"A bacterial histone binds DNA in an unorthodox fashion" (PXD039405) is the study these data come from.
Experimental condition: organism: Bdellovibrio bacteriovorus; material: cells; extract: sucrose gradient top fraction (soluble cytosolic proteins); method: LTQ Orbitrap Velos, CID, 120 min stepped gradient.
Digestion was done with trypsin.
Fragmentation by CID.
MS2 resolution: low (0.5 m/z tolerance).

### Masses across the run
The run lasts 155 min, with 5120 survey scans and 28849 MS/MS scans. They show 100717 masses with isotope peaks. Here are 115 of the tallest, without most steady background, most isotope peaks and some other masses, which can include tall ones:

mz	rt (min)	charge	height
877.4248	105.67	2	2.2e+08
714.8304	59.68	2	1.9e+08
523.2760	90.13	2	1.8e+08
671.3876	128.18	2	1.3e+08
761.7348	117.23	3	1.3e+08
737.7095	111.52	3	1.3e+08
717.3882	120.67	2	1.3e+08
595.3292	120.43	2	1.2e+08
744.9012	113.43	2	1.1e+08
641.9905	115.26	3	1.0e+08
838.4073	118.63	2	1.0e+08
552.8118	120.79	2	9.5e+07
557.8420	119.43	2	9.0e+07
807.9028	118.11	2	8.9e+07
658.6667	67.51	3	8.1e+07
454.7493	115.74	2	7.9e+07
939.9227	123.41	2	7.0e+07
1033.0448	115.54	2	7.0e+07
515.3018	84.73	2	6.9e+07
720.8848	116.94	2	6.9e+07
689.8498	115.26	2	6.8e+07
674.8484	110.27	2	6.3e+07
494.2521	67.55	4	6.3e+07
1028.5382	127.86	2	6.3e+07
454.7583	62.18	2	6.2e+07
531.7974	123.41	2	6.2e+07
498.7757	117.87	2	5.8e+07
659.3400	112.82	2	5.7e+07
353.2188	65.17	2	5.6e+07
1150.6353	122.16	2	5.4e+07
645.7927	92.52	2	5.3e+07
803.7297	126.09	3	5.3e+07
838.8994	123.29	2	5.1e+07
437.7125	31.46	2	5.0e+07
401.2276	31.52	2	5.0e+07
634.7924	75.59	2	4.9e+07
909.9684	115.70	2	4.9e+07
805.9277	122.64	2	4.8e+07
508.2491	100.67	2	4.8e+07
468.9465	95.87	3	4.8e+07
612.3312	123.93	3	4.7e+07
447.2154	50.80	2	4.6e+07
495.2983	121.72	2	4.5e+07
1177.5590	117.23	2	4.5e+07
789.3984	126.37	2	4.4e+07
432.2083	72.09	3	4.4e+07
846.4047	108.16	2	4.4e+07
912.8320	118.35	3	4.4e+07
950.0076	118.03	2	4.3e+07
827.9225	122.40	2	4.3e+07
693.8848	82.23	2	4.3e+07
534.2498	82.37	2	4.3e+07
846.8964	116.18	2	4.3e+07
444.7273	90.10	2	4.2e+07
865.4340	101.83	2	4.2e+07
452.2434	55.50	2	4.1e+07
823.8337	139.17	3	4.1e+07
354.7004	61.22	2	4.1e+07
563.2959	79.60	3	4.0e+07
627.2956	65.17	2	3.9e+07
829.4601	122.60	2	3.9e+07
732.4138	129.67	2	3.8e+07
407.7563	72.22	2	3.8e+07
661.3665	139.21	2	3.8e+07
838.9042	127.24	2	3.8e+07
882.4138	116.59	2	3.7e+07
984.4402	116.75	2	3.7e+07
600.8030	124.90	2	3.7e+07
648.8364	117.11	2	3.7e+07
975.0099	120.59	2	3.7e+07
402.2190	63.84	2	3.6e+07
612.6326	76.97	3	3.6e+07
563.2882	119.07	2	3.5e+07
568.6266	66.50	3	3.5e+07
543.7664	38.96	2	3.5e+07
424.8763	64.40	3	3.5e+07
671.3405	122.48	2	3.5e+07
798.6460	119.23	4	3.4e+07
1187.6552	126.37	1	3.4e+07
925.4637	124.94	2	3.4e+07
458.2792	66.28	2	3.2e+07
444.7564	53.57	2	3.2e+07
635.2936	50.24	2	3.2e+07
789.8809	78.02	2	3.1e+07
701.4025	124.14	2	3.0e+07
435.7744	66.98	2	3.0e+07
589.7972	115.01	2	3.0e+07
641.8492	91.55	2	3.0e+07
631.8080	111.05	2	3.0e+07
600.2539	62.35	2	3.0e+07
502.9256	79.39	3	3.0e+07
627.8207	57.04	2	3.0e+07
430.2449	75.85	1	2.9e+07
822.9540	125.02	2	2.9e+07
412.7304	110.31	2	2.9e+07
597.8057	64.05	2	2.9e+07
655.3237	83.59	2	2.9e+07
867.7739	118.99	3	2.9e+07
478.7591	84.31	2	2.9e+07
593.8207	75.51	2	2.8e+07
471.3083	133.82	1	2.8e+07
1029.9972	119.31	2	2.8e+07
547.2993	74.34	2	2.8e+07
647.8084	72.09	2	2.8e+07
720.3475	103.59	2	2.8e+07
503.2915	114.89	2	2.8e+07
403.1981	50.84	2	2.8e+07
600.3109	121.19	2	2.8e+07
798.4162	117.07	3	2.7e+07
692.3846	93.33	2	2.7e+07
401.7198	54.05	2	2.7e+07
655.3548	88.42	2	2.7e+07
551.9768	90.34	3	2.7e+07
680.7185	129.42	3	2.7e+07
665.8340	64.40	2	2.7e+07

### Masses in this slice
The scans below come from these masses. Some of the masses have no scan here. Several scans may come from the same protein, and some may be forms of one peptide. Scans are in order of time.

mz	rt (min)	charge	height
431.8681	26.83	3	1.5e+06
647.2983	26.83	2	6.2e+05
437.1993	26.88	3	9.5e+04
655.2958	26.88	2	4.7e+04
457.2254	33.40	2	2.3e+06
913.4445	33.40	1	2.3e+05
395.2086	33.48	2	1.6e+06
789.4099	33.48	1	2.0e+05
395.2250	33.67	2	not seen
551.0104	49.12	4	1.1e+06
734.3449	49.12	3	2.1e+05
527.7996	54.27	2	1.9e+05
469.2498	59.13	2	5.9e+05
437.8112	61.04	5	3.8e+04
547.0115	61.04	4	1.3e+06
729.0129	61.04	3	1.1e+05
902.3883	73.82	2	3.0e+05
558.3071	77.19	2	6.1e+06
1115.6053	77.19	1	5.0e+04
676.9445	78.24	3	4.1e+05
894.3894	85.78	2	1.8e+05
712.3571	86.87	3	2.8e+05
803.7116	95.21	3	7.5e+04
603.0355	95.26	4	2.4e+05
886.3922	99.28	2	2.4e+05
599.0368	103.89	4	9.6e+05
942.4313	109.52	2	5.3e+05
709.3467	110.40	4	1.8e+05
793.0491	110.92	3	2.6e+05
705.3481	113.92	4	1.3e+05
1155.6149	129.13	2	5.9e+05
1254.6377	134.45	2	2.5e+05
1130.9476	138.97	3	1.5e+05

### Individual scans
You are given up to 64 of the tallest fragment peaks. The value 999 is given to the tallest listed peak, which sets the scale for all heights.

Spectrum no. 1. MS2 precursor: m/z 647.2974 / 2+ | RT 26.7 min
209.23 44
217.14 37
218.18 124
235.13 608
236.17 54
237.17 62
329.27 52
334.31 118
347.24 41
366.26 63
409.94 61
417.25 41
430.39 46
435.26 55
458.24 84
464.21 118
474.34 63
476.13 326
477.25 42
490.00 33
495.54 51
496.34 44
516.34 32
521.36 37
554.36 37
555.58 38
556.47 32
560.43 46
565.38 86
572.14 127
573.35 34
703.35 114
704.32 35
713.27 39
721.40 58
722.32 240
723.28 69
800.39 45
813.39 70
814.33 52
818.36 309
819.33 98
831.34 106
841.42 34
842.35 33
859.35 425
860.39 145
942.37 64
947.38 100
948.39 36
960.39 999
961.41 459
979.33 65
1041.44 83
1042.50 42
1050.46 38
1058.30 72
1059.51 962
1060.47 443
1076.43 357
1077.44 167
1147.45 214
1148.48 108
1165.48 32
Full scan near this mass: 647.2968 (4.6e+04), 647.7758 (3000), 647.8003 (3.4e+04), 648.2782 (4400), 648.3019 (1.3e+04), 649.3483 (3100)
First choice: PHVTHMDEEAK, 99%
Protein: Short/branched chain specific acyl-CoA dehydrogenase, mitochondrial (Bd1973, Q6MLN4)
Annotated peaks: y2 218.18; y3 347.24; y4 476.13; y6 722.32; y7 859.35; y8 960.39; y9 1059.51; b2 235.13; b3 334.31; b4 435.26; b6 703.35; b7 818.36; b8 947.38; b9 1076.43; b10 1147.45; y3-H2O 329.27; y4-H2O 458.24; y7-H2O 841.42; y8-H2O 942.37; y9-H2O 1041.44; b2-H2O 217.14; b4-H2O 417.25; b5-H2O 554.36; b7-H2O 800.39; b10-H2O²⁺ 565.38; y4 isotope 477.25; y6 isotope 723.28; b7 isotope 819.33; y7 isotope 860.39; b8 isotope 948.39; y8 isotope 961.41; y9 isotope 1060.47; b9 isotope 1077.44; b10 isotope 1148.48

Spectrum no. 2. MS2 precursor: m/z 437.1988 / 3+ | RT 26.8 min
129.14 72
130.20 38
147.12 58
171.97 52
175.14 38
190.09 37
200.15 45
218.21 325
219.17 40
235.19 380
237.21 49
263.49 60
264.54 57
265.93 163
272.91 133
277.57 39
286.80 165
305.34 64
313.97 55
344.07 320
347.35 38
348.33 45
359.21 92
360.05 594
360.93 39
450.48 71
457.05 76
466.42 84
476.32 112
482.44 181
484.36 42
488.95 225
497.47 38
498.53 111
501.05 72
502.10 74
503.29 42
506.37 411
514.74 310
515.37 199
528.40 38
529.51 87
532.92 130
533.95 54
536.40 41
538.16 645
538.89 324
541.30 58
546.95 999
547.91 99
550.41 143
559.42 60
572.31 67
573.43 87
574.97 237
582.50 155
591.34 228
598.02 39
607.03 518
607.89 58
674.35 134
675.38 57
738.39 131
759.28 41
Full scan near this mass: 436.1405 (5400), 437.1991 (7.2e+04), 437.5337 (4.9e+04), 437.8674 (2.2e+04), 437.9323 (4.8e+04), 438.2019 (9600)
Against scan 1, this peptide measures about 15.99 Da heavier. The peaks in common include scan 1's b2, y2, y3 and y4. Moved by the same mass: that scan's y6 to 738.39.
First choice: PHVTHM(+15.99)DEEAK, 99%
Protein: Short/branched chain specific acyl-CoA dehydrogenase, mitochondrial (Bd1973, Q6MLN4)
Annotated peaks: y1 147.12; y2 218.21; y3 347.35; y4 476.32; y5 591.34; y6 738.39; y8²⁺ 488.95; y9²⁺ 538.16; y10²⁺ 607.03; b2 235.19; b5 572.31; b5²⁺ 286.80; b6²⁺ 360.05; b8²⁺ 482.44; b9²⁺ 546.95; b10²⁺ 582.50; y1-H2O 129.14; y9-H2O²⁺ 529.51; b10-H2O²⁺ 573.43; y9³⁺ or b9-H2O³⁺ 359.21

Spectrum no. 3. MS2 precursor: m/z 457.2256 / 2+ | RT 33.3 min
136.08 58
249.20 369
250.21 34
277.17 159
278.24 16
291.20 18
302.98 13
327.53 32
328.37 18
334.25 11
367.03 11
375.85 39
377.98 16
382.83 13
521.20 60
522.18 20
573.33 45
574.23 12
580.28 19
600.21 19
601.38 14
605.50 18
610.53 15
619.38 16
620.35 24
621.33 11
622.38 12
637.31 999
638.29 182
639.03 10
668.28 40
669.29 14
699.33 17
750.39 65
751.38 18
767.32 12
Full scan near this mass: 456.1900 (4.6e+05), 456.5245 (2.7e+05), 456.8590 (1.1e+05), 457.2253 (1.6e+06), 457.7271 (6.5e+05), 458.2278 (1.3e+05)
First choice: YLGQM(+15.99)ASK, 95%
Protein: Short/branched chain specific acyl-CoA dehydrogenase, mitochondrial (Bd1973, Q6MLN4)
Annotated peaks: y6 637.31; y7²⁺ 375.85; b2 277.17; y6-NH3 620.35; a2 249.20; y6-NH3 isotope 621.33; y6 isotope 638.29

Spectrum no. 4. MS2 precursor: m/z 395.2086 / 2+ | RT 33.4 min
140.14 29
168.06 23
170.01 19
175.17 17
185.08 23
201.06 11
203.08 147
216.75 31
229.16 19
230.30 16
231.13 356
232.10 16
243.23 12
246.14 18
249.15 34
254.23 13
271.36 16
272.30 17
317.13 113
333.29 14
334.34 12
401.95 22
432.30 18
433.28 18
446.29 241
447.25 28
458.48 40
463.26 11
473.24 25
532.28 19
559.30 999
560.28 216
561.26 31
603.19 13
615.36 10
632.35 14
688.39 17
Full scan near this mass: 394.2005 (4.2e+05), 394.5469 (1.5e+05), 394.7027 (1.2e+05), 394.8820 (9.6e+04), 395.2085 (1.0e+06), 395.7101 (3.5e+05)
First choice: TELEAAR, 99%
Protein: Short/branched chain specific acyl-CoA dehydrogenase, mitochondrial (Bd1973, Q6MLN4)
Annotated peaks: y3 317.13; y4 446.29; y5 559.30; b2 231.13; b4 473.24; a2 203.08; y4 isotope 447.25; y5 isotope 560.28

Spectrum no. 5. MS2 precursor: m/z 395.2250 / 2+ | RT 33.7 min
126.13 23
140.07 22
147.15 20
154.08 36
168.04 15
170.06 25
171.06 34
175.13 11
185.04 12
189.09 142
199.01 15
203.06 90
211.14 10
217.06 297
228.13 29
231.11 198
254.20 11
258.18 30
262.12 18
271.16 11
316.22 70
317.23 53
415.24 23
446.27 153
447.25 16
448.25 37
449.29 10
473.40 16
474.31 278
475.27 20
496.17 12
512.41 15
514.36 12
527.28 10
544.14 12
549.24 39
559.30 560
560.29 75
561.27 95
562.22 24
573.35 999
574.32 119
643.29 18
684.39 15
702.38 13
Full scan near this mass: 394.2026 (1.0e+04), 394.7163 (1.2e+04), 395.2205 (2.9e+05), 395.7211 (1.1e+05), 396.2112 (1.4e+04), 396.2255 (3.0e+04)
First choice: SEVVVEK, 90%
Protein: Lipoprotein (Bd2032, Q6MLH8)
Annotated peaks: y1 147.15; y4 474.31; y5 573.35; b2 217.06; b3 316.22; b4 415.24; y2-H2O 258.18; a2 189.09; y4 isotope 475.27; y5 isotope 574.32

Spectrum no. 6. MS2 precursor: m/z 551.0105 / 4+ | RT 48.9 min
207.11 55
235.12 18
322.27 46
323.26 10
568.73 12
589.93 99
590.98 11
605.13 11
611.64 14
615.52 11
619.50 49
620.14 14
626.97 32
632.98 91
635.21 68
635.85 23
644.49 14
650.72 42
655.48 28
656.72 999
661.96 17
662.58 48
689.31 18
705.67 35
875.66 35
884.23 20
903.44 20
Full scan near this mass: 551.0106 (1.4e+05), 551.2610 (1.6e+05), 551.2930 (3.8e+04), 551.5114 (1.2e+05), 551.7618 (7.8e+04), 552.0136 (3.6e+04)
First choice: SFAESEIKPHVTHM(+15.99)DEEAK, 90%
Protein: Short/branched chain specific acyl-CoA dehydrogenase, mitochondrial (Bd1973, Q6MLN4)
Annotated peaks: y15²⁺ 884.23; y15³⁺ 589.93; y16³⁺ 632.98; y17³⁺ 656.72; y18³⁺ 705.67; b2 235.12; a2 207.11

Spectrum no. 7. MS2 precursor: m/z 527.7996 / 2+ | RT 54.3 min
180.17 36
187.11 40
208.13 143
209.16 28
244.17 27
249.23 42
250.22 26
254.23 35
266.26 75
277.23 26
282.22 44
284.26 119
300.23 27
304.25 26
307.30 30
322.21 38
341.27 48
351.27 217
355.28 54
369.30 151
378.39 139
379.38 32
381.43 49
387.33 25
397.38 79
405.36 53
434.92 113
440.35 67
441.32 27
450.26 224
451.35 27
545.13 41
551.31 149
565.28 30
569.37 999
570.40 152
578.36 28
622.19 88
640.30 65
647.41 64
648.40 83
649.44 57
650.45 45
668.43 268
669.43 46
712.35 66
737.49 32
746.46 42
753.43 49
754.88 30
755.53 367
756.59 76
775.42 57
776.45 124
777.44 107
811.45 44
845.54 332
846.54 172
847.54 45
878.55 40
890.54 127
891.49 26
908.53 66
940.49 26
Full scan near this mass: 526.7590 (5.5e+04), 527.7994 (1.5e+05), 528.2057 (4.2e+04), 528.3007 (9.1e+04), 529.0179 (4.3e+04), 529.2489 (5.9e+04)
First choice: EGLSVTAIHK, 99%
Protein: Aminotransferase class V domain-containing protein (Bd3055, Q6MIU3)
Annotated peaks: y2 284.26; y3 397.38; y5 569.37; y6 668.43; y7 755.53; y7²⁺ 378.39; y8²⁺ 434.92; b2 187.11; b3 300.23; b4 387.33; y2-H2O 266.26; y4-H2O 450.26; y5-H2O 551.31; y7-H2O 737.49; b3-H2O 282.22; b7-H2O 640.30; b8-H2O 753.43; b9-H2O 890.54; b4-H2O or y7-H2O²⁺ 369.30; y5 isotope 570.40; y6 isotope 669.43; y7 isotope 756.59; b9-H2O isotope 891.49

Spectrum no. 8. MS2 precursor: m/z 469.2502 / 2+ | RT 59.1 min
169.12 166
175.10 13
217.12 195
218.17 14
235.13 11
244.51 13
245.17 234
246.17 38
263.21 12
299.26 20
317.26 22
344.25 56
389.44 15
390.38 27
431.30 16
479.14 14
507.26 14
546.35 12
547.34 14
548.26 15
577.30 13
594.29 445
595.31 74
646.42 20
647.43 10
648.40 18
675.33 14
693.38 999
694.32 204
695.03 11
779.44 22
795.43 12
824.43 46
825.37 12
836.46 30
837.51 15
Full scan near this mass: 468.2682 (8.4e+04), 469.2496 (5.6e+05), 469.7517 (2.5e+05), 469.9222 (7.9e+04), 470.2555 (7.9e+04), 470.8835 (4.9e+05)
First choice: LMVYNAAR, 99%
Protein: Short/branched chain specific acyl-CoA dehydrogenase, mitochondrial (Bd1973, Q6MLN4)
Annotated peaks: y2 246.17; y3 317.26; y5 594.29; y6 693.38; y7 824.43; b2 245.17; b3 344.25; y3-H2O 299.26; a2 217.12; y5 isotope 595.31; y6 isotope 694.32; y7 isotope 825.37

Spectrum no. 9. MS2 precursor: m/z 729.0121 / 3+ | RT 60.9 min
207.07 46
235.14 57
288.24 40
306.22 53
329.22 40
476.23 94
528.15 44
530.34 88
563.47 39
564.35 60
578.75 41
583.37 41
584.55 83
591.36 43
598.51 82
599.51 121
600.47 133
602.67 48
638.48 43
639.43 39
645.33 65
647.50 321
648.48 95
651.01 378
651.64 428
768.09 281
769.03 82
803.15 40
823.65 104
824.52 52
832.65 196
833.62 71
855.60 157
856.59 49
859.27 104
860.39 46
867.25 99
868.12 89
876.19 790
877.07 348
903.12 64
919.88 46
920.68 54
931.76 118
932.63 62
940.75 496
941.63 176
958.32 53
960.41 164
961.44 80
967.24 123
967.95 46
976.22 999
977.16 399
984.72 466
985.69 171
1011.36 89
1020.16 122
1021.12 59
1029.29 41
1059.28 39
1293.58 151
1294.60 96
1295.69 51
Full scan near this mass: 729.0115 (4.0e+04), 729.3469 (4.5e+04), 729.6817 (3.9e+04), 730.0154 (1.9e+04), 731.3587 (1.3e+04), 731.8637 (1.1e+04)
Relative to scan 6, this peptide measures about 16.00 Da lighter. The peaks in common include that scan's b2. Moved by the same mass, divided by the ion's charge: that scan's y15²⁺ to 876.19, y15³⁺ to 584.55.
First choice: SFAESEIKPHVTHMDEEAK, 99%
Protein: Short/branched chain specific acyl-CoA dehydrogenase, mitochondrial (Bd1973, Q6MLN4)
Annotated peaks: y4 476.23; y5 591.36; y7 859.27; y8 960.41; y9 1059.28; y9²⁺ 530.34; y11 1293.58; y11²⁺ 647.50; y13²⁺ 768.09; y14²⁺ 832.65; y15²⁺ 876.19; y15³⁺ 584.55; y16²⁺ 940.75; y17²⁺ 976.22; b2 235.14; b3 306.22; b15²⁺ 855.60; b16²⁺ 919.88; b17²⁺ 984.72; b18²⁺ 1020.16; y3-H2O 329.22; y11-H2O²⁺ 638.48; y14-H2O²⁺ 823.65; y17-H2O²⁺ 967.24; b3-H2O 288.24; a2 207.07; y17³⁺ or b6 651.01; b18-H2O²⁺ or b18-NH3²⁺ 1011.36; y7 isotope 860.39; y8 isotope 961.44; y11 isotope 1294.60

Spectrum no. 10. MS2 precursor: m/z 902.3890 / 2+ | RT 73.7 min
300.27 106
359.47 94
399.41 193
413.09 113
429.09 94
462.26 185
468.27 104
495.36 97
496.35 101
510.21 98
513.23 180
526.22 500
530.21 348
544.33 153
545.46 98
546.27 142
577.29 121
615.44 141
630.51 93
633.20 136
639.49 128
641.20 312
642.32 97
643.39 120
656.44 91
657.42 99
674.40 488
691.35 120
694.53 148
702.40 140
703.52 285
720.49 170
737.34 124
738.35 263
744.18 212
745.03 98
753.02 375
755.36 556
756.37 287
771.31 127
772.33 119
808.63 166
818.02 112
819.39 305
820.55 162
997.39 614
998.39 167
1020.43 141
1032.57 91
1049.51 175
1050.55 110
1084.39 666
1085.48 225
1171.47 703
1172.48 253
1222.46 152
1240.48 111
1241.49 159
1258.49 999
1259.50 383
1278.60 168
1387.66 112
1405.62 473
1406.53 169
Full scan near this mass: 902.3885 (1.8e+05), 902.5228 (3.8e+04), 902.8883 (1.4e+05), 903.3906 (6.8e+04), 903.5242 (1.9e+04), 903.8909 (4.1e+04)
First choice: GIEVFSSSNQNDGM(+15.99)M(+15.99)R, 99%
Protein: Lipoprotein (Bd2032, Q6MLH8)
Annotated peaks: y4 526.22; y5 641.20; y6 755.36; y8 997.39; y9 1084.39; y10 1171.47; y11 1258.49; y12 1405.62; y12²⁺ 703.52; y13²⁺ 753.02; b3 300.27; b5 546.27; b6 633.20; b7 720.49; b10 1049.51; b12 1278.60; y6-H2O 737.34; y11-H2O 1240.48; y11-NH3 1241.49; b7-H2O 702.40; b10-NH3 1032.57; y5 isotope 642.32; y6 isotope 756.37; y8 isotope 998.39; b10 isotope 1050.55; y9 isotope 1085.48; y10 isotope 1172.48; y11 isotope 1259.50; y12 isotope 1406.53

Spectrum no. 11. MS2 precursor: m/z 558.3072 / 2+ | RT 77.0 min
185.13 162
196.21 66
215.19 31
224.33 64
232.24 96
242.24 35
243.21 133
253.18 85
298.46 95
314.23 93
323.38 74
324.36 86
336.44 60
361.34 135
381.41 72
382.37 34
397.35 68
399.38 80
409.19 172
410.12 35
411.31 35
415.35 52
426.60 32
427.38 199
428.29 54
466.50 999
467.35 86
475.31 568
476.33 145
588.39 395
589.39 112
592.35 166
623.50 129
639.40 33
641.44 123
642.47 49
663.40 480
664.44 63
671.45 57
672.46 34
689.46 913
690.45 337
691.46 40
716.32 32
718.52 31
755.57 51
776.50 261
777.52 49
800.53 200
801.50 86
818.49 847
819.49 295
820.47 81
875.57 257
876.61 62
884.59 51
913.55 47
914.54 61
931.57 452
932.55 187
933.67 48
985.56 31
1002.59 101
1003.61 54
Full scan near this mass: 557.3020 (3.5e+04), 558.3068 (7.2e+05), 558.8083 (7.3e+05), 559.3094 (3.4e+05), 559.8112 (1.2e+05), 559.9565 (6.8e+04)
First choice: IAIETLNEGR, 99%
Protein: Short/branched chain specific acyl-CoA dehydrogenase, mitochondrial (Bd1973, Q6MLN4)
Annotated peaks: y2 232.24; y3 361.34; y4 475.31; y5 588.39; y6 689.46; y7 818.49; y8 931.57; y8²⁺ 466.50; y9 1002.59; b2 185.13; b3 298.46; b4 427.38; b6 641.44; b7 755.57; b8 884.59; y2-NH3 215.19; y6-H2O 671.45; y7-H2O 800.53; y8-NH3 914.54; y9-NH3 985.56; b6-H2O 623.50; a4 399.38; b4 isotope 428.29; y4 isotope 476.33; y5 isotope 589.39; b6 isotope 642.47; y6 isotope 690.45; y7-H2O isotope 801.50; y7 isotope 819.49; y8 isotope 932.55; y9 isotope 1003.61

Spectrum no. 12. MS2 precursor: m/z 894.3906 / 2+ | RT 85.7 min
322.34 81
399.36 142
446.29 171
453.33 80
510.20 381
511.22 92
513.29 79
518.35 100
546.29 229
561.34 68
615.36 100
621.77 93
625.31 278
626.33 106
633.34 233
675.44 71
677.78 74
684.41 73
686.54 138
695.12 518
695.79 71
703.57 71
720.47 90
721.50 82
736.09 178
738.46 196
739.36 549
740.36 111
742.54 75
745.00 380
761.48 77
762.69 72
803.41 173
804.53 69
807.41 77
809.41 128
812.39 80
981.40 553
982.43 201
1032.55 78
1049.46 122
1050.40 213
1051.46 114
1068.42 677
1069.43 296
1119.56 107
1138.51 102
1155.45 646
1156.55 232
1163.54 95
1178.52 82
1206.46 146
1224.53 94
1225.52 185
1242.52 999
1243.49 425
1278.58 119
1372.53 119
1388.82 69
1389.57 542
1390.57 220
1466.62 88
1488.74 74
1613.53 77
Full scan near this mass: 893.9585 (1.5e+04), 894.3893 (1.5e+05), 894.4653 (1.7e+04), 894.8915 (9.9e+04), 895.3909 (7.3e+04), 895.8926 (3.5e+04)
Relative to scan 10, this peptide measures about 16.00 Da lighter. Recurring here: that scan's b5, b6, b7, b10 and b12. Shifted by that mass: that scan's y4 to 510.20, y5 to 625.31, y6 to 739.36, y8 to 981.40, y9 to 1068.42.
First choice: GIEVFSSSNQNDGMM(+15.99)R, 85%; else GIEVFSSSNQNDGM(+15.99)MR, 15%
Too few site-determining ions to place the modification firmly.
Protein: Lipoprotein (Bd2032, Q6MLH8)
Annotated peaks (best match): y2 322.34; y3 453.33; y4 510.20; y5 625.31; y6 739.36; y8 981.40; y9 1068.42; y10 1155.45; y11 1242.52; y11²⁺ 621.77; y12 1389.57; y12²⁺ 695.12; y13 1488.74; y13²⁺ 745.00; y14²⁺ 809.41; b4 399.36; b5 546.29; b6 633.34; b7 720.47; b8 807.41; b10 1049.46; b11 1163.54; b12 1278.58; b14 1466.62; b15 1613.53; y9-H2O 1050.40; y10-NH3 1138.51; y11-H2O 1224.53; y11-NH3 1225.52; y12-NH3 1372.53; b6-H2O 615.36; b10-NH3 1032.55; a5 518.35; y4 isotope 511.22; y5 isotope 626.33; y6 isotope 740.36; y8 isotope 982.43; y9-H2O isotope 1051.46; y9 isotope 1069.43; y10 isotope 1156.55; y11 isotope 1243.49; y12 isotope 1390.57

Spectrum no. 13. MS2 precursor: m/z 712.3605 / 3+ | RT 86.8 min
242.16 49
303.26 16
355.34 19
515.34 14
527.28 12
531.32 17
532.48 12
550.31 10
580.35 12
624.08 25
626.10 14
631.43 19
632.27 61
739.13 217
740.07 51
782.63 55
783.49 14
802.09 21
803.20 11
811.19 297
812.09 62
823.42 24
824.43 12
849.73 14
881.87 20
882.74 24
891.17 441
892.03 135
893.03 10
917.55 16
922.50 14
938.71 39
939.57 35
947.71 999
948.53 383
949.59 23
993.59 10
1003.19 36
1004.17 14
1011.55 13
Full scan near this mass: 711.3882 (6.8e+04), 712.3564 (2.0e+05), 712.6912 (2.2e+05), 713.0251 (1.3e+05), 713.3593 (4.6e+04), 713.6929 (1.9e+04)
First choice: IQLC(+57.02)GSPTGNANVYEIDRK, 99%
Protein: Lipoprotein (Bd2032, Q6MLH8)
Annotated peaks: y6 823.42; y13²⁺ 739.13; y14²⁺ 782.63; y15²⁺ 811.19; y16²⁺ 891.17; y17²⁺ 947.71; y17³⁺ 632.27; b2 242.16; y15-H2O²⁺ 802.09; y6 isotope 824.43

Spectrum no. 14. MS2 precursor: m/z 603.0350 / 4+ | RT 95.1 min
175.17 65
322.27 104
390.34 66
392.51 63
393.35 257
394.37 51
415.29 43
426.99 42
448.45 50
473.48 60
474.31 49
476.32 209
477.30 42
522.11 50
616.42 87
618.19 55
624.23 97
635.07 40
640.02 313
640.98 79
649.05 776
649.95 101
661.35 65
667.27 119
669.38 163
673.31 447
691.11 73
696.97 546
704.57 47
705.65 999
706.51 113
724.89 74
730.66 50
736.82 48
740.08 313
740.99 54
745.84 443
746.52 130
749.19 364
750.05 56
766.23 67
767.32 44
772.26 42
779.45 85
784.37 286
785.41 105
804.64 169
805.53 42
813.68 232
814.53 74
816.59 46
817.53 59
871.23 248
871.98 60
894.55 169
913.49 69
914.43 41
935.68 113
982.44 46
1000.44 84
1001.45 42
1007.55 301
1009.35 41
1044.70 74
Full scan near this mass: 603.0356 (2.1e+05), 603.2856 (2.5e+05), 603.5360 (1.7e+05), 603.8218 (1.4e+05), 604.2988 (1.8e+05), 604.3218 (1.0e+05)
First choice: SDM(+15.99)THARPALTVLSEDEM(+15.99)AFR, 99%
Protein: Short/branched chain specific acyl-CoA dehydrogenase, mitochondrial (Bd1973, Q6MLN4)
Annotated peaks: y2 322.27; y3 393.35; y5 669.38; y6 784.37; y7 913.49; y8 1000.44; b12²⁺ 649.05; b13²⁺ 705.65; b14²⁺ 749.19; b15²⁺ 813.68; b16²⁺ 871.23; b17²⁺ 935.68; b17³⁺ 624.23; b18³⁺ 673.31; b19²⁺ 1044.70; b20³⁺ 745.84; y8-H2O 982.44; b8-H2O 894.55; b12-H2O²⁺ 640.02; b15-H2O²⁺ 804.64; b14-H2O²⁺ or b20-H2O³⁺ 740.08; y3 isotope 394.37; y6 isotope 785.41; y7 isotope 914.43; y8 isotope 1001.45

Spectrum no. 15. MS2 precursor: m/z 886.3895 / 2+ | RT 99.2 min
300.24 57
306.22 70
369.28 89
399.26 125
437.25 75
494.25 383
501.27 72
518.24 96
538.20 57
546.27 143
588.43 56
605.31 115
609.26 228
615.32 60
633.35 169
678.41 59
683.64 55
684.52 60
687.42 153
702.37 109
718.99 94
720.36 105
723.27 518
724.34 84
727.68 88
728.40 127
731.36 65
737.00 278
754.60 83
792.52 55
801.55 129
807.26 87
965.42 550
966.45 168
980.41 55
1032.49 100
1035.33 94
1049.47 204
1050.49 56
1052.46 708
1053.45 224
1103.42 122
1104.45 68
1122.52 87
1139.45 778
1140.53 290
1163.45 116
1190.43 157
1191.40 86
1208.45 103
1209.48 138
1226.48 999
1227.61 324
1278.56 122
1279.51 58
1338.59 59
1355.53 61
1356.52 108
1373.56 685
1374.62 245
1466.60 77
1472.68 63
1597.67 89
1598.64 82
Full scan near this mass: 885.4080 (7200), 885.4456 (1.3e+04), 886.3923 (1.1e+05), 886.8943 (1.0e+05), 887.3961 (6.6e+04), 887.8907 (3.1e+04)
Relative to scan 12, this peptide measures about 16.00 Da lighter. The peaks in common include that scan's b5, b6, b7, b8, b10, b11, b12 and b14. Moved by the same mass: scan 12's b15 to 1597.67, y2 to 306.22, y3 to 437.25, y4 to 494.25, y5 to 609.26.
First choice: GIEVFSSSNQNDGMMR, 99%
Protein: Lipoprotein (Bd2032, Q6MLH8)
Annotated peaks: y2 306.22; y3 437.25; y4 494.25; y5 609.26; y6 723.27; y8 965.42; y9 1052.46; y10 1139.45; y11 1226.48; y12 1373.56; y12²⁺ 687.42; y13 1472.68; y13²⁺ 737.00; y14²⁺ 801.55; b3 300.24; b4 399.26; b5 546.27; b6 633.35; b7 720.36; b8 807.26; b10 1049.47; b11 1163.45; b12 1278.56; b14 1466.60; b15 1597.67; y9-NH3 1035.33; y10-NH3 1122.52; y11-H2O 1208.45; y11-NH3 1209.48; y12-H2O 1355.53; y12-NH3 1356.52; y12-H2O²⁺ 678.41; y14-H2O²⁺ 792.52; b6-H2O 615.32; b7-H2O 702.37; b10-NH3 1032.49; a6 605.31; y6 isotope 724.34; y8 isotope 966.45; b10 isotope 1050.49; y9 isotope 1053.45; y10 isotope 1140.53; y11 isotope 1227.61; b12 isotope 1279.51; y12 isotope 1374.62; b15 isotope 1598.64

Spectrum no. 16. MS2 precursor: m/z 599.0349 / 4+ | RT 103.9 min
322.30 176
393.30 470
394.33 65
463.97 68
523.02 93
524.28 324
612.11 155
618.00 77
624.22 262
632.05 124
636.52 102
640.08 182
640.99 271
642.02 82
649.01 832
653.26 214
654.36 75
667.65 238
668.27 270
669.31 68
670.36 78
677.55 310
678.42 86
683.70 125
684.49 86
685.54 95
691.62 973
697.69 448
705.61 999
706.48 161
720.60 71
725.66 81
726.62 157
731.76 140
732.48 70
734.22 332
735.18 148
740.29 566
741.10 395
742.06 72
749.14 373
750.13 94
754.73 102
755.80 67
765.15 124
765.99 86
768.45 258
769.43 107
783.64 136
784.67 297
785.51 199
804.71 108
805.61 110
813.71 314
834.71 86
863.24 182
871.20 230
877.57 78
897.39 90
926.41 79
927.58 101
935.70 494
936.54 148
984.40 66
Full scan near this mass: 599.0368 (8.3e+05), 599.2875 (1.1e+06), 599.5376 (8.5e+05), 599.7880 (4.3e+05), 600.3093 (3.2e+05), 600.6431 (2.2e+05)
Compared with scan 14, this peptide measures about 16.00 Da lighter. Recurring here: scan 14's b12²⁺, b13²⁺, b14²⁺, b15²⁺, b16²⁺, b17²⁺, y2 and y3. Shifted by that mass: scan 14's y5 to 653.26, y6 to 768.45, y7 to 897.39, y8 to 984.40.
First choice: SDM(+15.99)THARPALTVLSEDEMAFR, 95%
Protein: Short/branched chain specific acyl-CoA dehydrogenase, mitochondrial (Bd1973, Q6MLN4)
Annotated peaks: y2 322.30; y3 393.30; y4 524.28; y5 653.26; y6 768.45; y7 897.39; y8 984.40; b12²⁺ 649.01; b13²⁺ 705.61; b14²⁺ 749.14; b15²⁺ 813.71; b16²⁺ 871.20; b17²⁺ 935.70; b19³⁺ 691.62; y13-H2O²⁺ 732.48; b17-H2O²⁺ 926.41; y3 isotope 394.33; y5 isotope 654.36; y6 isotope 769.43

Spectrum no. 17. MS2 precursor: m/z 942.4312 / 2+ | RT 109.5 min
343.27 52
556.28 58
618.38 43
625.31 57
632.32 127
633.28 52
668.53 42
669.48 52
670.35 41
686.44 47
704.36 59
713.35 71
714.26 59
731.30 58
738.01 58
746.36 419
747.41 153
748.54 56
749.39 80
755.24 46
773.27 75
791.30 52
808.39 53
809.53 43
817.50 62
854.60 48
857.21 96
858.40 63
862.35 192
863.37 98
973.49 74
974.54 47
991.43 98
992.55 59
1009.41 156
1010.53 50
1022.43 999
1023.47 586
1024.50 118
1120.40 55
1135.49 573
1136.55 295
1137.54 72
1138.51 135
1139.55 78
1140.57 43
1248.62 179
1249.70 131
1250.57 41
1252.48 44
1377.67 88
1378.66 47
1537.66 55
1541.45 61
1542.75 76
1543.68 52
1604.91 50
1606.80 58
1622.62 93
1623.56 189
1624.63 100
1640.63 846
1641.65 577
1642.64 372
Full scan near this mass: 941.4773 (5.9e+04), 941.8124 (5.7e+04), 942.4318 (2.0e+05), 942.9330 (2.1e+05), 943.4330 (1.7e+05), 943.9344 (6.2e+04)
First choice: ASSTC(+57.02)ELLFENC(+57.02)EVPK, 99%
Protein: Short/branched chain specific acyl-CoA dehydrogenase, mitochondrial (Bd1973, Q6MLN4)
Annotated peaks: y3 343.27; y5 632.32; y6 746.36; y8 1022.43; y9 1135.49; y10 1248.62; y11 1377.67; y12 1537.66; b7 749.39; b8 862.35; b9 1009.41; b10 1138.51; b11 1252.48; b14 1640.63; b7-H2O 731.30; b9-H2O 991.43; b10-H2O 1120.40; b14-H2O 1622.62; b14-NH3 1623.56; y5 isotope 633.28; y6 isotope 747.41; b8 isotope 863.37; b9-H2O isotope 992.55; b9 isotope 1010.53; y8 isotope 1023.47; y9 isotope 1136.55; b10 isotope 1139.55; y10 isotope 1249.70; y11 isotope 1378.66; b14-NH3 isotope 1624.63; b14 isotope 1641.65

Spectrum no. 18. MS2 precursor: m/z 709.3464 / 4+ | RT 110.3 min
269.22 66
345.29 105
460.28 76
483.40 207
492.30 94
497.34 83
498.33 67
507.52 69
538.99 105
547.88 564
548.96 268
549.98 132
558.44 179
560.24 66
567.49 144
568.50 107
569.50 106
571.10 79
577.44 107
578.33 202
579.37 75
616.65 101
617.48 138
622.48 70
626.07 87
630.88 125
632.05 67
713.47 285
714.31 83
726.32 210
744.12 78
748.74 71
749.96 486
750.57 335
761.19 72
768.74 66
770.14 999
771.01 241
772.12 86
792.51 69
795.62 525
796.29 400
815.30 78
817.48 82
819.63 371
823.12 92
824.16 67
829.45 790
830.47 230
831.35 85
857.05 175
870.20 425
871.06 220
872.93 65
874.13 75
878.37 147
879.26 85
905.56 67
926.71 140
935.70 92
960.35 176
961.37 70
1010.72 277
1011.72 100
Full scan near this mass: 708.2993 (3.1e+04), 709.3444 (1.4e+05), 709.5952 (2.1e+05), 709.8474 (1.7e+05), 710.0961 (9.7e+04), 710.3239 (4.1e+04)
First choice: SDM(+15.99)THARPALTVLSEDEMAFRDAVR, 99%
Protein: Short/branched chain specific acyl-CoA dehydrogenase, mitochondrial (Bd1973, Q6MLN4)
Annotated peaks: y3 345.29; y4 460.28; y9²⁺ 547.88; y12²⁺ 713.47; y13²⁺ 770.14; y14²⁺ 819.63; y15²⁺ 870.20; y18²⁺ 1010.72; y19³⁺ 726.32; y20³⁺ 749.96; y21³⁺ 795.62; y22³⁺ 829.45; y23³⁺ 878.37; b7 815.30; b9²⁺ 492.30; b14²⁺ 748.74; b17²⁺ 935.70; y7-NH3 817.48; a5 560.24; y8²⁺ or b9-H2O²⁺ 483.40; y16²⁺ or b17-H2O²⁺ 926.71

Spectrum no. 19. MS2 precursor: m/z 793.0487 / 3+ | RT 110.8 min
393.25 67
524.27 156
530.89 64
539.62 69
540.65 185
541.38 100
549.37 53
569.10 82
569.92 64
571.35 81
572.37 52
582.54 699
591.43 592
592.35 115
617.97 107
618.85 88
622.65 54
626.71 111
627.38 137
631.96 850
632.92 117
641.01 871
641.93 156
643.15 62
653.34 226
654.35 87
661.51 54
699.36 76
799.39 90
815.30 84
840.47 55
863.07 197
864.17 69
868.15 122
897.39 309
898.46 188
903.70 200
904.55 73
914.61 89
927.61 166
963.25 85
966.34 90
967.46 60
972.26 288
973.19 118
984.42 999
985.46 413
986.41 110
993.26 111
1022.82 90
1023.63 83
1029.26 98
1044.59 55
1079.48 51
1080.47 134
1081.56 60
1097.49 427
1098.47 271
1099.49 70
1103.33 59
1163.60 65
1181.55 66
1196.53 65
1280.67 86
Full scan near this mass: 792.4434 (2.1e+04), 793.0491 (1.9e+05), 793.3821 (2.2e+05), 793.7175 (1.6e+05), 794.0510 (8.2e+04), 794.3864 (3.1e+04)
Relative to scan 16, this peptide measures about 15.99 Da lighter. The peaks in common include that scan's y3, y4, y5, y7 and y8. Moved by the same mass, divided by the ion's charge: scan 16's b12²⁺ to 641.01, b16²⁺ to 863.07, b17²⁺ to 927.61.
First choice: SDMTHARPALTVLSEDEMAFR, 99%
Protein: Short/branched chain specific acyl-CoA dehydrogenase, mitochondrial (Bd1973, Q6MLN4)
Annotated peaks: y3 393.25; y4 524.27; y5 653.34; y7 897.39; y8 984.42; y9 1097.49; y9²⁺ 549.37; y10 1196.53; y15²⁺ 868.15; y16²⁺ 903.70; y17²⁺ 972.26; y18²⁺ 1022.82; b7 799.39; b11 1181.55; b11²⁺ 591.43; b12 1280.67; b12²⁺ 641.01; b16²⁺ 863.07; b17²⁺ 927.61; b18²⁺ 993.26; y8-H2O 966.34; b11-H2O 1163.60; b11-H2O²⁺ 582.54; b12-H2O²⁺ 631.96; b10 or y9-NH3 1080.47; y5 isotope 654.35; y7 isotope 898.46; y8 isotope 985.46; y9 isotope 1098.47

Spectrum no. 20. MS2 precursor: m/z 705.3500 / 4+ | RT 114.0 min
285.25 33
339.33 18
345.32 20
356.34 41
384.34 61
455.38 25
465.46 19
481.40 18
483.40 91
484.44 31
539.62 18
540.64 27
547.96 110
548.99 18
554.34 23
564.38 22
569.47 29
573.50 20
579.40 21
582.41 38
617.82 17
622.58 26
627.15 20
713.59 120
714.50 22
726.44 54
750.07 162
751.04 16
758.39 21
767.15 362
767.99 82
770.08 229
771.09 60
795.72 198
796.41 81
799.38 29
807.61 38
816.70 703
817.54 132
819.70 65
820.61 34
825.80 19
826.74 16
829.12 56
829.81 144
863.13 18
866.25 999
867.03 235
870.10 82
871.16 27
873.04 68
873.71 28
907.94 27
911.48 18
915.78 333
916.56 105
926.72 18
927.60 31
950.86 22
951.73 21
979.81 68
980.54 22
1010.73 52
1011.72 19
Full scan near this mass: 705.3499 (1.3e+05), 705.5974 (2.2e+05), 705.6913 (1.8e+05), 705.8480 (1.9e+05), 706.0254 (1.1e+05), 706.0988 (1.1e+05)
Relative to scan 18, this peptide measures about 15.99 Da lighter. Recurring here: scan 18's y9²⁺, y12²⁺, y13²⁺, y15²⁺, y18²⁺, y20³⁺ and y21³⁺. Shifted by that mass, divided by the ion's charge: that scan's b7 to 799.38, b17²⁺ to 927.60.
First choice: SDMTHARPALTVLSEDEMAFRDAVR, 99%
Protein: Short/branched chain specific acyl-CoA dehydrogenase, mitochondrial (Bd1973, Q6MLN4)
Annotated peaks: y8²⁺ 483.40; y9²⁺ 547.96; y12²⁺ 713.59; y13²⁺ 770.08; y15²⁺ 870.10; y18²⁺ 1010.73; y20³⁺ 750.07; y21³⁺ 795.72; b7 799.38; b17²⁺ 927.60; b15-H2O²⁺ 796.41

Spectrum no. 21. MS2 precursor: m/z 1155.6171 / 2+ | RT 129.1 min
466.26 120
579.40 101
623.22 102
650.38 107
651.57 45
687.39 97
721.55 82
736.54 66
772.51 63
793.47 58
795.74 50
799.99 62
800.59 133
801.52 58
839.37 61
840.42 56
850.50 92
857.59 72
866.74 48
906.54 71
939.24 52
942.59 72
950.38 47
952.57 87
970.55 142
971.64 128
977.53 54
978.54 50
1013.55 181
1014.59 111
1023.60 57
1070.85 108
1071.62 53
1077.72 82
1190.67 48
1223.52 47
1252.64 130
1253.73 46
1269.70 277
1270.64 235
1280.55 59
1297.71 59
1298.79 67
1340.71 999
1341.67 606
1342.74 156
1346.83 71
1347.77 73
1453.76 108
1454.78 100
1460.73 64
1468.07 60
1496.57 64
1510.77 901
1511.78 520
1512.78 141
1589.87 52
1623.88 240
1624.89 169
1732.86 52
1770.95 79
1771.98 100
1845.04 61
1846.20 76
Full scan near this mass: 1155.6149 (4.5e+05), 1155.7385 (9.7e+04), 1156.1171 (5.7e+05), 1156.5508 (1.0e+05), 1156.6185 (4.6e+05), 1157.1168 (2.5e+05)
First choice: IGIGAQM(+15.99)IGIAQGAYEAALGYVK, 99%
Protein: Short/branched chain specific acyl-CoA dehydrogenase, mitochondrial (Bd1973, Q6MLN4)
Annotated peaks: y4 466.26; y5 579.40; y6 650.38; y7 721.55; y8 850.50; y9 1013.55; y12 1269.70; y13 1340.71; y14 1453.76; y15 1510.77; y16 1623.88; y17 1770.95; y21²⁺ 1070.85; b7 687.39; b8 800.59; b9 857.59; b10 970.55; b14 1297.71; b15 1460.73; b16 1589.87; b19 1845.04; y12-NH3 1252.64; b9-H2O 839.37; b10-H2O 952.57; b11-H2O 1023.60; a8 772.51; a10 942.59; y6 isotope 651.57; b8 isotope 801.52; y9 isotope 1014.59; y12-NH3 isotope 1253.73; y12 isotope 1270.64; y13 isotope 1341.67; y14 isotope 1454.78; y15 isotope 1511.78; y16 isotope 1624.89; y17 isotope 1771.98; b19 isotope 1846.20

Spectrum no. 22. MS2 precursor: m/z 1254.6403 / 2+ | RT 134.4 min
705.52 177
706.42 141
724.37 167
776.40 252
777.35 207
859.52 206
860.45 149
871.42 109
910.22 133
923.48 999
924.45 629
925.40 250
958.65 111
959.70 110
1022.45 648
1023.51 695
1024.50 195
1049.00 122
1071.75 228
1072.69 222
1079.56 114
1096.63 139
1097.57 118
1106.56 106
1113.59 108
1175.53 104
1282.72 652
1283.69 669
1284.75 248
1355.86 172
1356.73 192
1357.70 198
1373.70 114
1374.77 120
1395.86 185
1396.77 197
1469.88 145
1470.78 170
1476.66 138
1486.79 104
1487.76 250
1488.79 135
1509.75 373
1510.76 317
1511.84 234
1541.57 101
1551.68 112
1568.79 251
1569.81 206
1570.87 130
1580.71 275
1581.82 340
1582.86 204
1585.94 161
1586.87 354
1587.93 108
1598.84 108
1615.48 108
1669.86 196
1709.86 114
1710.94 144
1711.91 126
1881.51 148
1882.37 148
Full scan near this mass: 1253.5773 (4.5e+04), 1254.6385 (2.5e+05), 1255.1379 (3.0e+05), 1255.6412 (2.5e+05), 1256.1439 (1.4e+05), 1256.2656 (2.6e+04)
First choice: LWITNGNEANIFIVFANM(+15.99)APEK, 99%
Protein: Short/branched chain specific acyl-CoA dehydrogenase, mitochondrial (Bd1973, Q6MLN4)
Annotated peaks: y7 776.40; y8 923.48; y9 1022.45; y11 1282.72; y12 1395.86; y13 1509.75; y14 1580.71; y15 1709.86; b10 1113.59; b12 1373.70; b13 1486.79; b14 1585.94; b12-NH3 1356.73; b14-NH3 1568.79; y8 isotope 924.45; b12-NH3 isotope 1357.70; b12 isotope 1374.77; y12 isotope 1396.77; y13 isotope 1510.76; b14-NH3 isotope 1569.81; y15 isotope 1710.94

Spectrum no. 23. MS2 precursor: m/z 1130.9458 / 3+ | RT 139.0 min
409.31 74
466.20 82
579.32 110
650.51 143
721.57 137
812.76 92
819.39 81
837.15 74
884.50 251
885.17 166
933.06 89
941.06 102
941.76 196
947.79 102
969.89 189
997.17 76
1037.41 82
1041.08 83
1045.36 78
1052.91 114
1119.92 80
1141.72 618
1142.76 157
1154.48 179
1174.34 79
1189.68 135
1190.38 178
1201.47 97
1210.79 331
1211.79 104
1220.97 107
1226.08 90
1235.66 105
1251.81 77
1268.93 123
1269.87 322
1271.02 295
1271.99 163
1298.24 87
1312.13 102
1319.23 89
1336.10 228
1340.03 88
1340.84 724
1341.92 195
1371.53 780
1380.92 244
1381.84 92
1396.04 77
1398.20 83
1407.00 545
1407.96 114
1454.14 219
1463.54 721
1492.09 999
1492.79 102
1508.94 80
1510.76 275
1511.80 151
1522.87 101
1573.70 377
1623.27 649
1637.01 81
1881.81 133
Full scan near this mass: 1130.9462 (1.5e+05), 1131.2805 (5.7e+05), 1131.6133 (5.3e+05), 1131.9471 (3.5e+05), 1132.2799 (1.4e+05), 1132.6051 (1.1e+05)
Against scan 21, the neutral mass is about 1080.60 Da heavier. The peaks in common include that scan's y4, y5, y6, y7, y12, y13 and y15.
First choice: IAIETLNEGRIGIGAQMIGIAQGAYEAALGYVK, 99%
Protein: Short/branched chain specific acyl-CoA dehydrogenase, mitochondrial (Bd1973, Q6MLN4)
Annotated peaks: y4 466.20; y5 579.32; y6 650.51; y7 721.57; y11 1141.72; y12 1269.87; y13 1340.84; y15 1510.76; y16²⁺ 812.76; y24²⁺ 1226.08; b8 884.50; b11 1210.79; b13 1380.92; b15 1508.94; b16 1637.01; b16²⁺ 819.39; b18²⁺ 941.06; b19²⁺ 969.89; b23²⁺ 1154.48; b24²⁺ 1189.68; b26²⁺ 1336.10; b27²⁺ 1371.53; b28²⁺ 1407.00; b29²⁺ 1463.54; b30²⁺ 1492.09; b31²⁺ 1573.70; b32²⁺ 1623.27; y12-H2O 1251.81; y20-H2O²⁺ 997.17; b21-H2O²⁺ 1052.91; y11 isotope 1142.76; b11 isotope 1211.79; y12 isotope 1271.02; y13 isotope 1341.92; b13 isotope 1381.84; y15 isotope 1511.80

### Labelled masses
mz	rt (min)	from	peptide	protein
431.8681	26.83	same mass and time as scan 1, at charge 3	PHVTHMDEEAK	Short/branched chain specific acyl-CoA dehydrogenase, mitochondrial (Q6MLN4)
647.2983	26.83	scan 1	PHVTHMDEEAK	Short/branched chain specific acyl-CoA dehydrogenase, mitochondrial (Q6MLN4)
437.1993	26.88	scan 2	PHVTHM(+15.99)DEEAK	Short/branched chain specific acyl-CoA dehydrogenase, mitochondrial (Q6MLN4)
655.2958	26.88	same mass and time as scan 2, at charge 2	PHVTHM(+15.99)DEEAK	Short/branched chain specific acyl-CoA dehydrogenase, mitochondrial (Q6MLN4)
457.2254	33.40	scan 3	YLGQM(+15.99)ASK	Short/branched chain specific acyl-CoA dehydrogenase, mitochondrial (Q6MLN4)
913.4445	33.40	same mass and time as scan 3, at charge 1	YLGQM(+15.99)ASK	Short/branched chain specific acyl-CoA dehydrogenase, mitochondrial (Q6MLN4)
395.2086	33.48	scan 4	TELEAAR	Short/branched chain specific acyl-CoA dehydrogenase, mitochondrial (Q6MLN4)
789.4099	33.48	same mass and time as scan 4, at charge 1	TELEAAR	Short/branched chain specific acyl-CoA dehydrogenase, mitochondrial (Q6MLN4)
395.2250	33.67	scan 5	SEVVVEK	Lipoprotein (Q6MLH8)
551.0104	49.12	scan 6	SFAESEIKPHVTHM(+15.99)DEEAK	Short/branched chain specific acyl-CoA dehydrogenase, mitochondrial (Q6MLN4)
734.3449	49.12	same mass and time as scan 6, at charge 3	SFAESEIKPHVTHM(+15.99)DEEAK	Short/branched chain specific acyl-CoA dehydrogenase, mitochondrial (Q6MLN4)
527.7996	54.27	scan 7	EGLSVTAIHK	Aminotransferase class V domain-containing protein (Q6MIU3)
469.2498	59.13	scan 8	LMVYNAAR	Short/branched chain specific acyl-CoA dehydrogenase, mitochondrial (Q6MLN4)
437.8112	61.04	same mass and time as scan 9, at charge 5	SFAESEIKPHVTHMDEEAK	Short/branched chain specific acyl-CoA dehydrogenase, mitochondrial (Q6MLN4)
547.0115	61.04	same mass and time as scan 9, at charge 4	SFAESEIKPHVTHMDEEAK	Short/branched chain specific acyl-CoA dehydrogenase, mitochondrial (Q6MLN4)
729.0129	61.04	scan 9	SFAESEIKPHVTHMDEEAK	Short/branched chain specific acyl-CoA dehydrogenase, mitochondrial (Q6MLN4)
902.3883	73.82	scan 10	GIEVFSSSNQNDGM(+15.99)M(+15.99)R	Lipoprotein (Q6MLH8)
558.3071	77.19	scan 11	IAIETLNEGR	Short/branched chain specific acyl-CoA dehydrogenase, mitochondrial (Q6MLN4)
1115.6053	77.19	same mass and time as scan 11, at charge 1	IAIETLNEGR	Short/branched chain specific acyl-CoA dehydrogenase, mitochondrial (Q6MLN4)
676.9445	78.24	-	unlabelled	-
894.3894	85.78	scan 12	GIEVFSSSNQNDGMM(+15.99)R (site uncertain)	Lipoprotein (Q6MLH8)
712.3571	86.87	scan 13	IQLC(+57.02)GSPTGNANVYEIDRK	Lipoprotein (Q6MLH8)
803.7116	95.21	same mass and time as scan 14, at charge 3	SDM(+15.99)THARPALTVLSEDEM(+15.99)AFR	Short/branched chain specific acyl-CoA dehydrogenase, mitochondrial (Q6MLN4)
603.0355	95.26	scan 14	SDM(+15.99)THARPALTVLSEDEM(+15.99)AFR	Short/branched chain specific acyl-CoA dehydrogenase, mitochondrial (Q6MLN4)
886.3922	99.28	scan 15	GIEVFSSSNQNDGMMR	Lipoprotein (Q6MLH8)
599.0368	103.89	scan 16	SDM(+15.99)THARPALTVLSEDEMAFR	Short/branched chain specific acyl-CoA dehydrogenase, mitochondrial (Q6MLN4)
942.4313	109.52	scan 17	ASSTC(+57.02)ELLFENC(+57.02)EVPK	Short/branched chain specific acyl-CoA dehydrogenase, mitochondrial (Q6MLN4)
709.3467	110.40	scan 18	SDM(+15.99)THARPALTVLSEDEMAFRDAVR	Short/branched chain specific acyl-CoA dehydrogenase, mitochondrial (Q6MLN4)
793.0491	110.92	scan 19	SDMTHARPALTVLSEDEMAFR	Short/branched chain specific acyl-CoA dehydrogenase, mitochondrial (Q6MLN4)
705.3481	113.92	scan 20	SDMTHARPALTVLSEDEMAFRDAVR	Short/branched chain specific acyl-CoA dehydrogenase, mitochondrial (Q6MLN4)
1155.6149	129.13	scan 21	IGIGAQM(+15.99)IGIAQGAYEAALGYVK	Short/branched chain specific acyl-CoA dehydrogenase, mitochondrial (Q6MLN4)
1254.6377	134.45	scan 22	LWITNGNEANIFIVFANM(+15.99)APEK	Short/branched chain specific acyl-CoA dehydrogenase, mitochondrial (Q6MLN4)
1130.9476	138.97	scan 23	IAIETLNEGRIGIGAQMIGIAQGAYEAALGYVK	Short/branched chain specific acyl-CoA dehydrogenase, mitochondrial (Q6MLN4)

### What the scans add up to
- Scans 1, 2, 3, 4, 6, 8, 9, 11, 14, 16, 17, 18, 19, 20, 21, 22 and 23: 12 peptides of Short/branched chain specific acyl-CoA dehydrogenase, mitochondrial (Bd1973, Q6MLN4). These scans cover residues 2-45, 119-126, 163-184, 214-229, 242-274 and 298-312 of its 388 residues.
- Scans 5, 10, 12, 13 and 15: 3 peptides of Lipoprotein (Bd2032, Q6MLH8). These scans cover residues 35-41 and 76-110 of its 126 residues.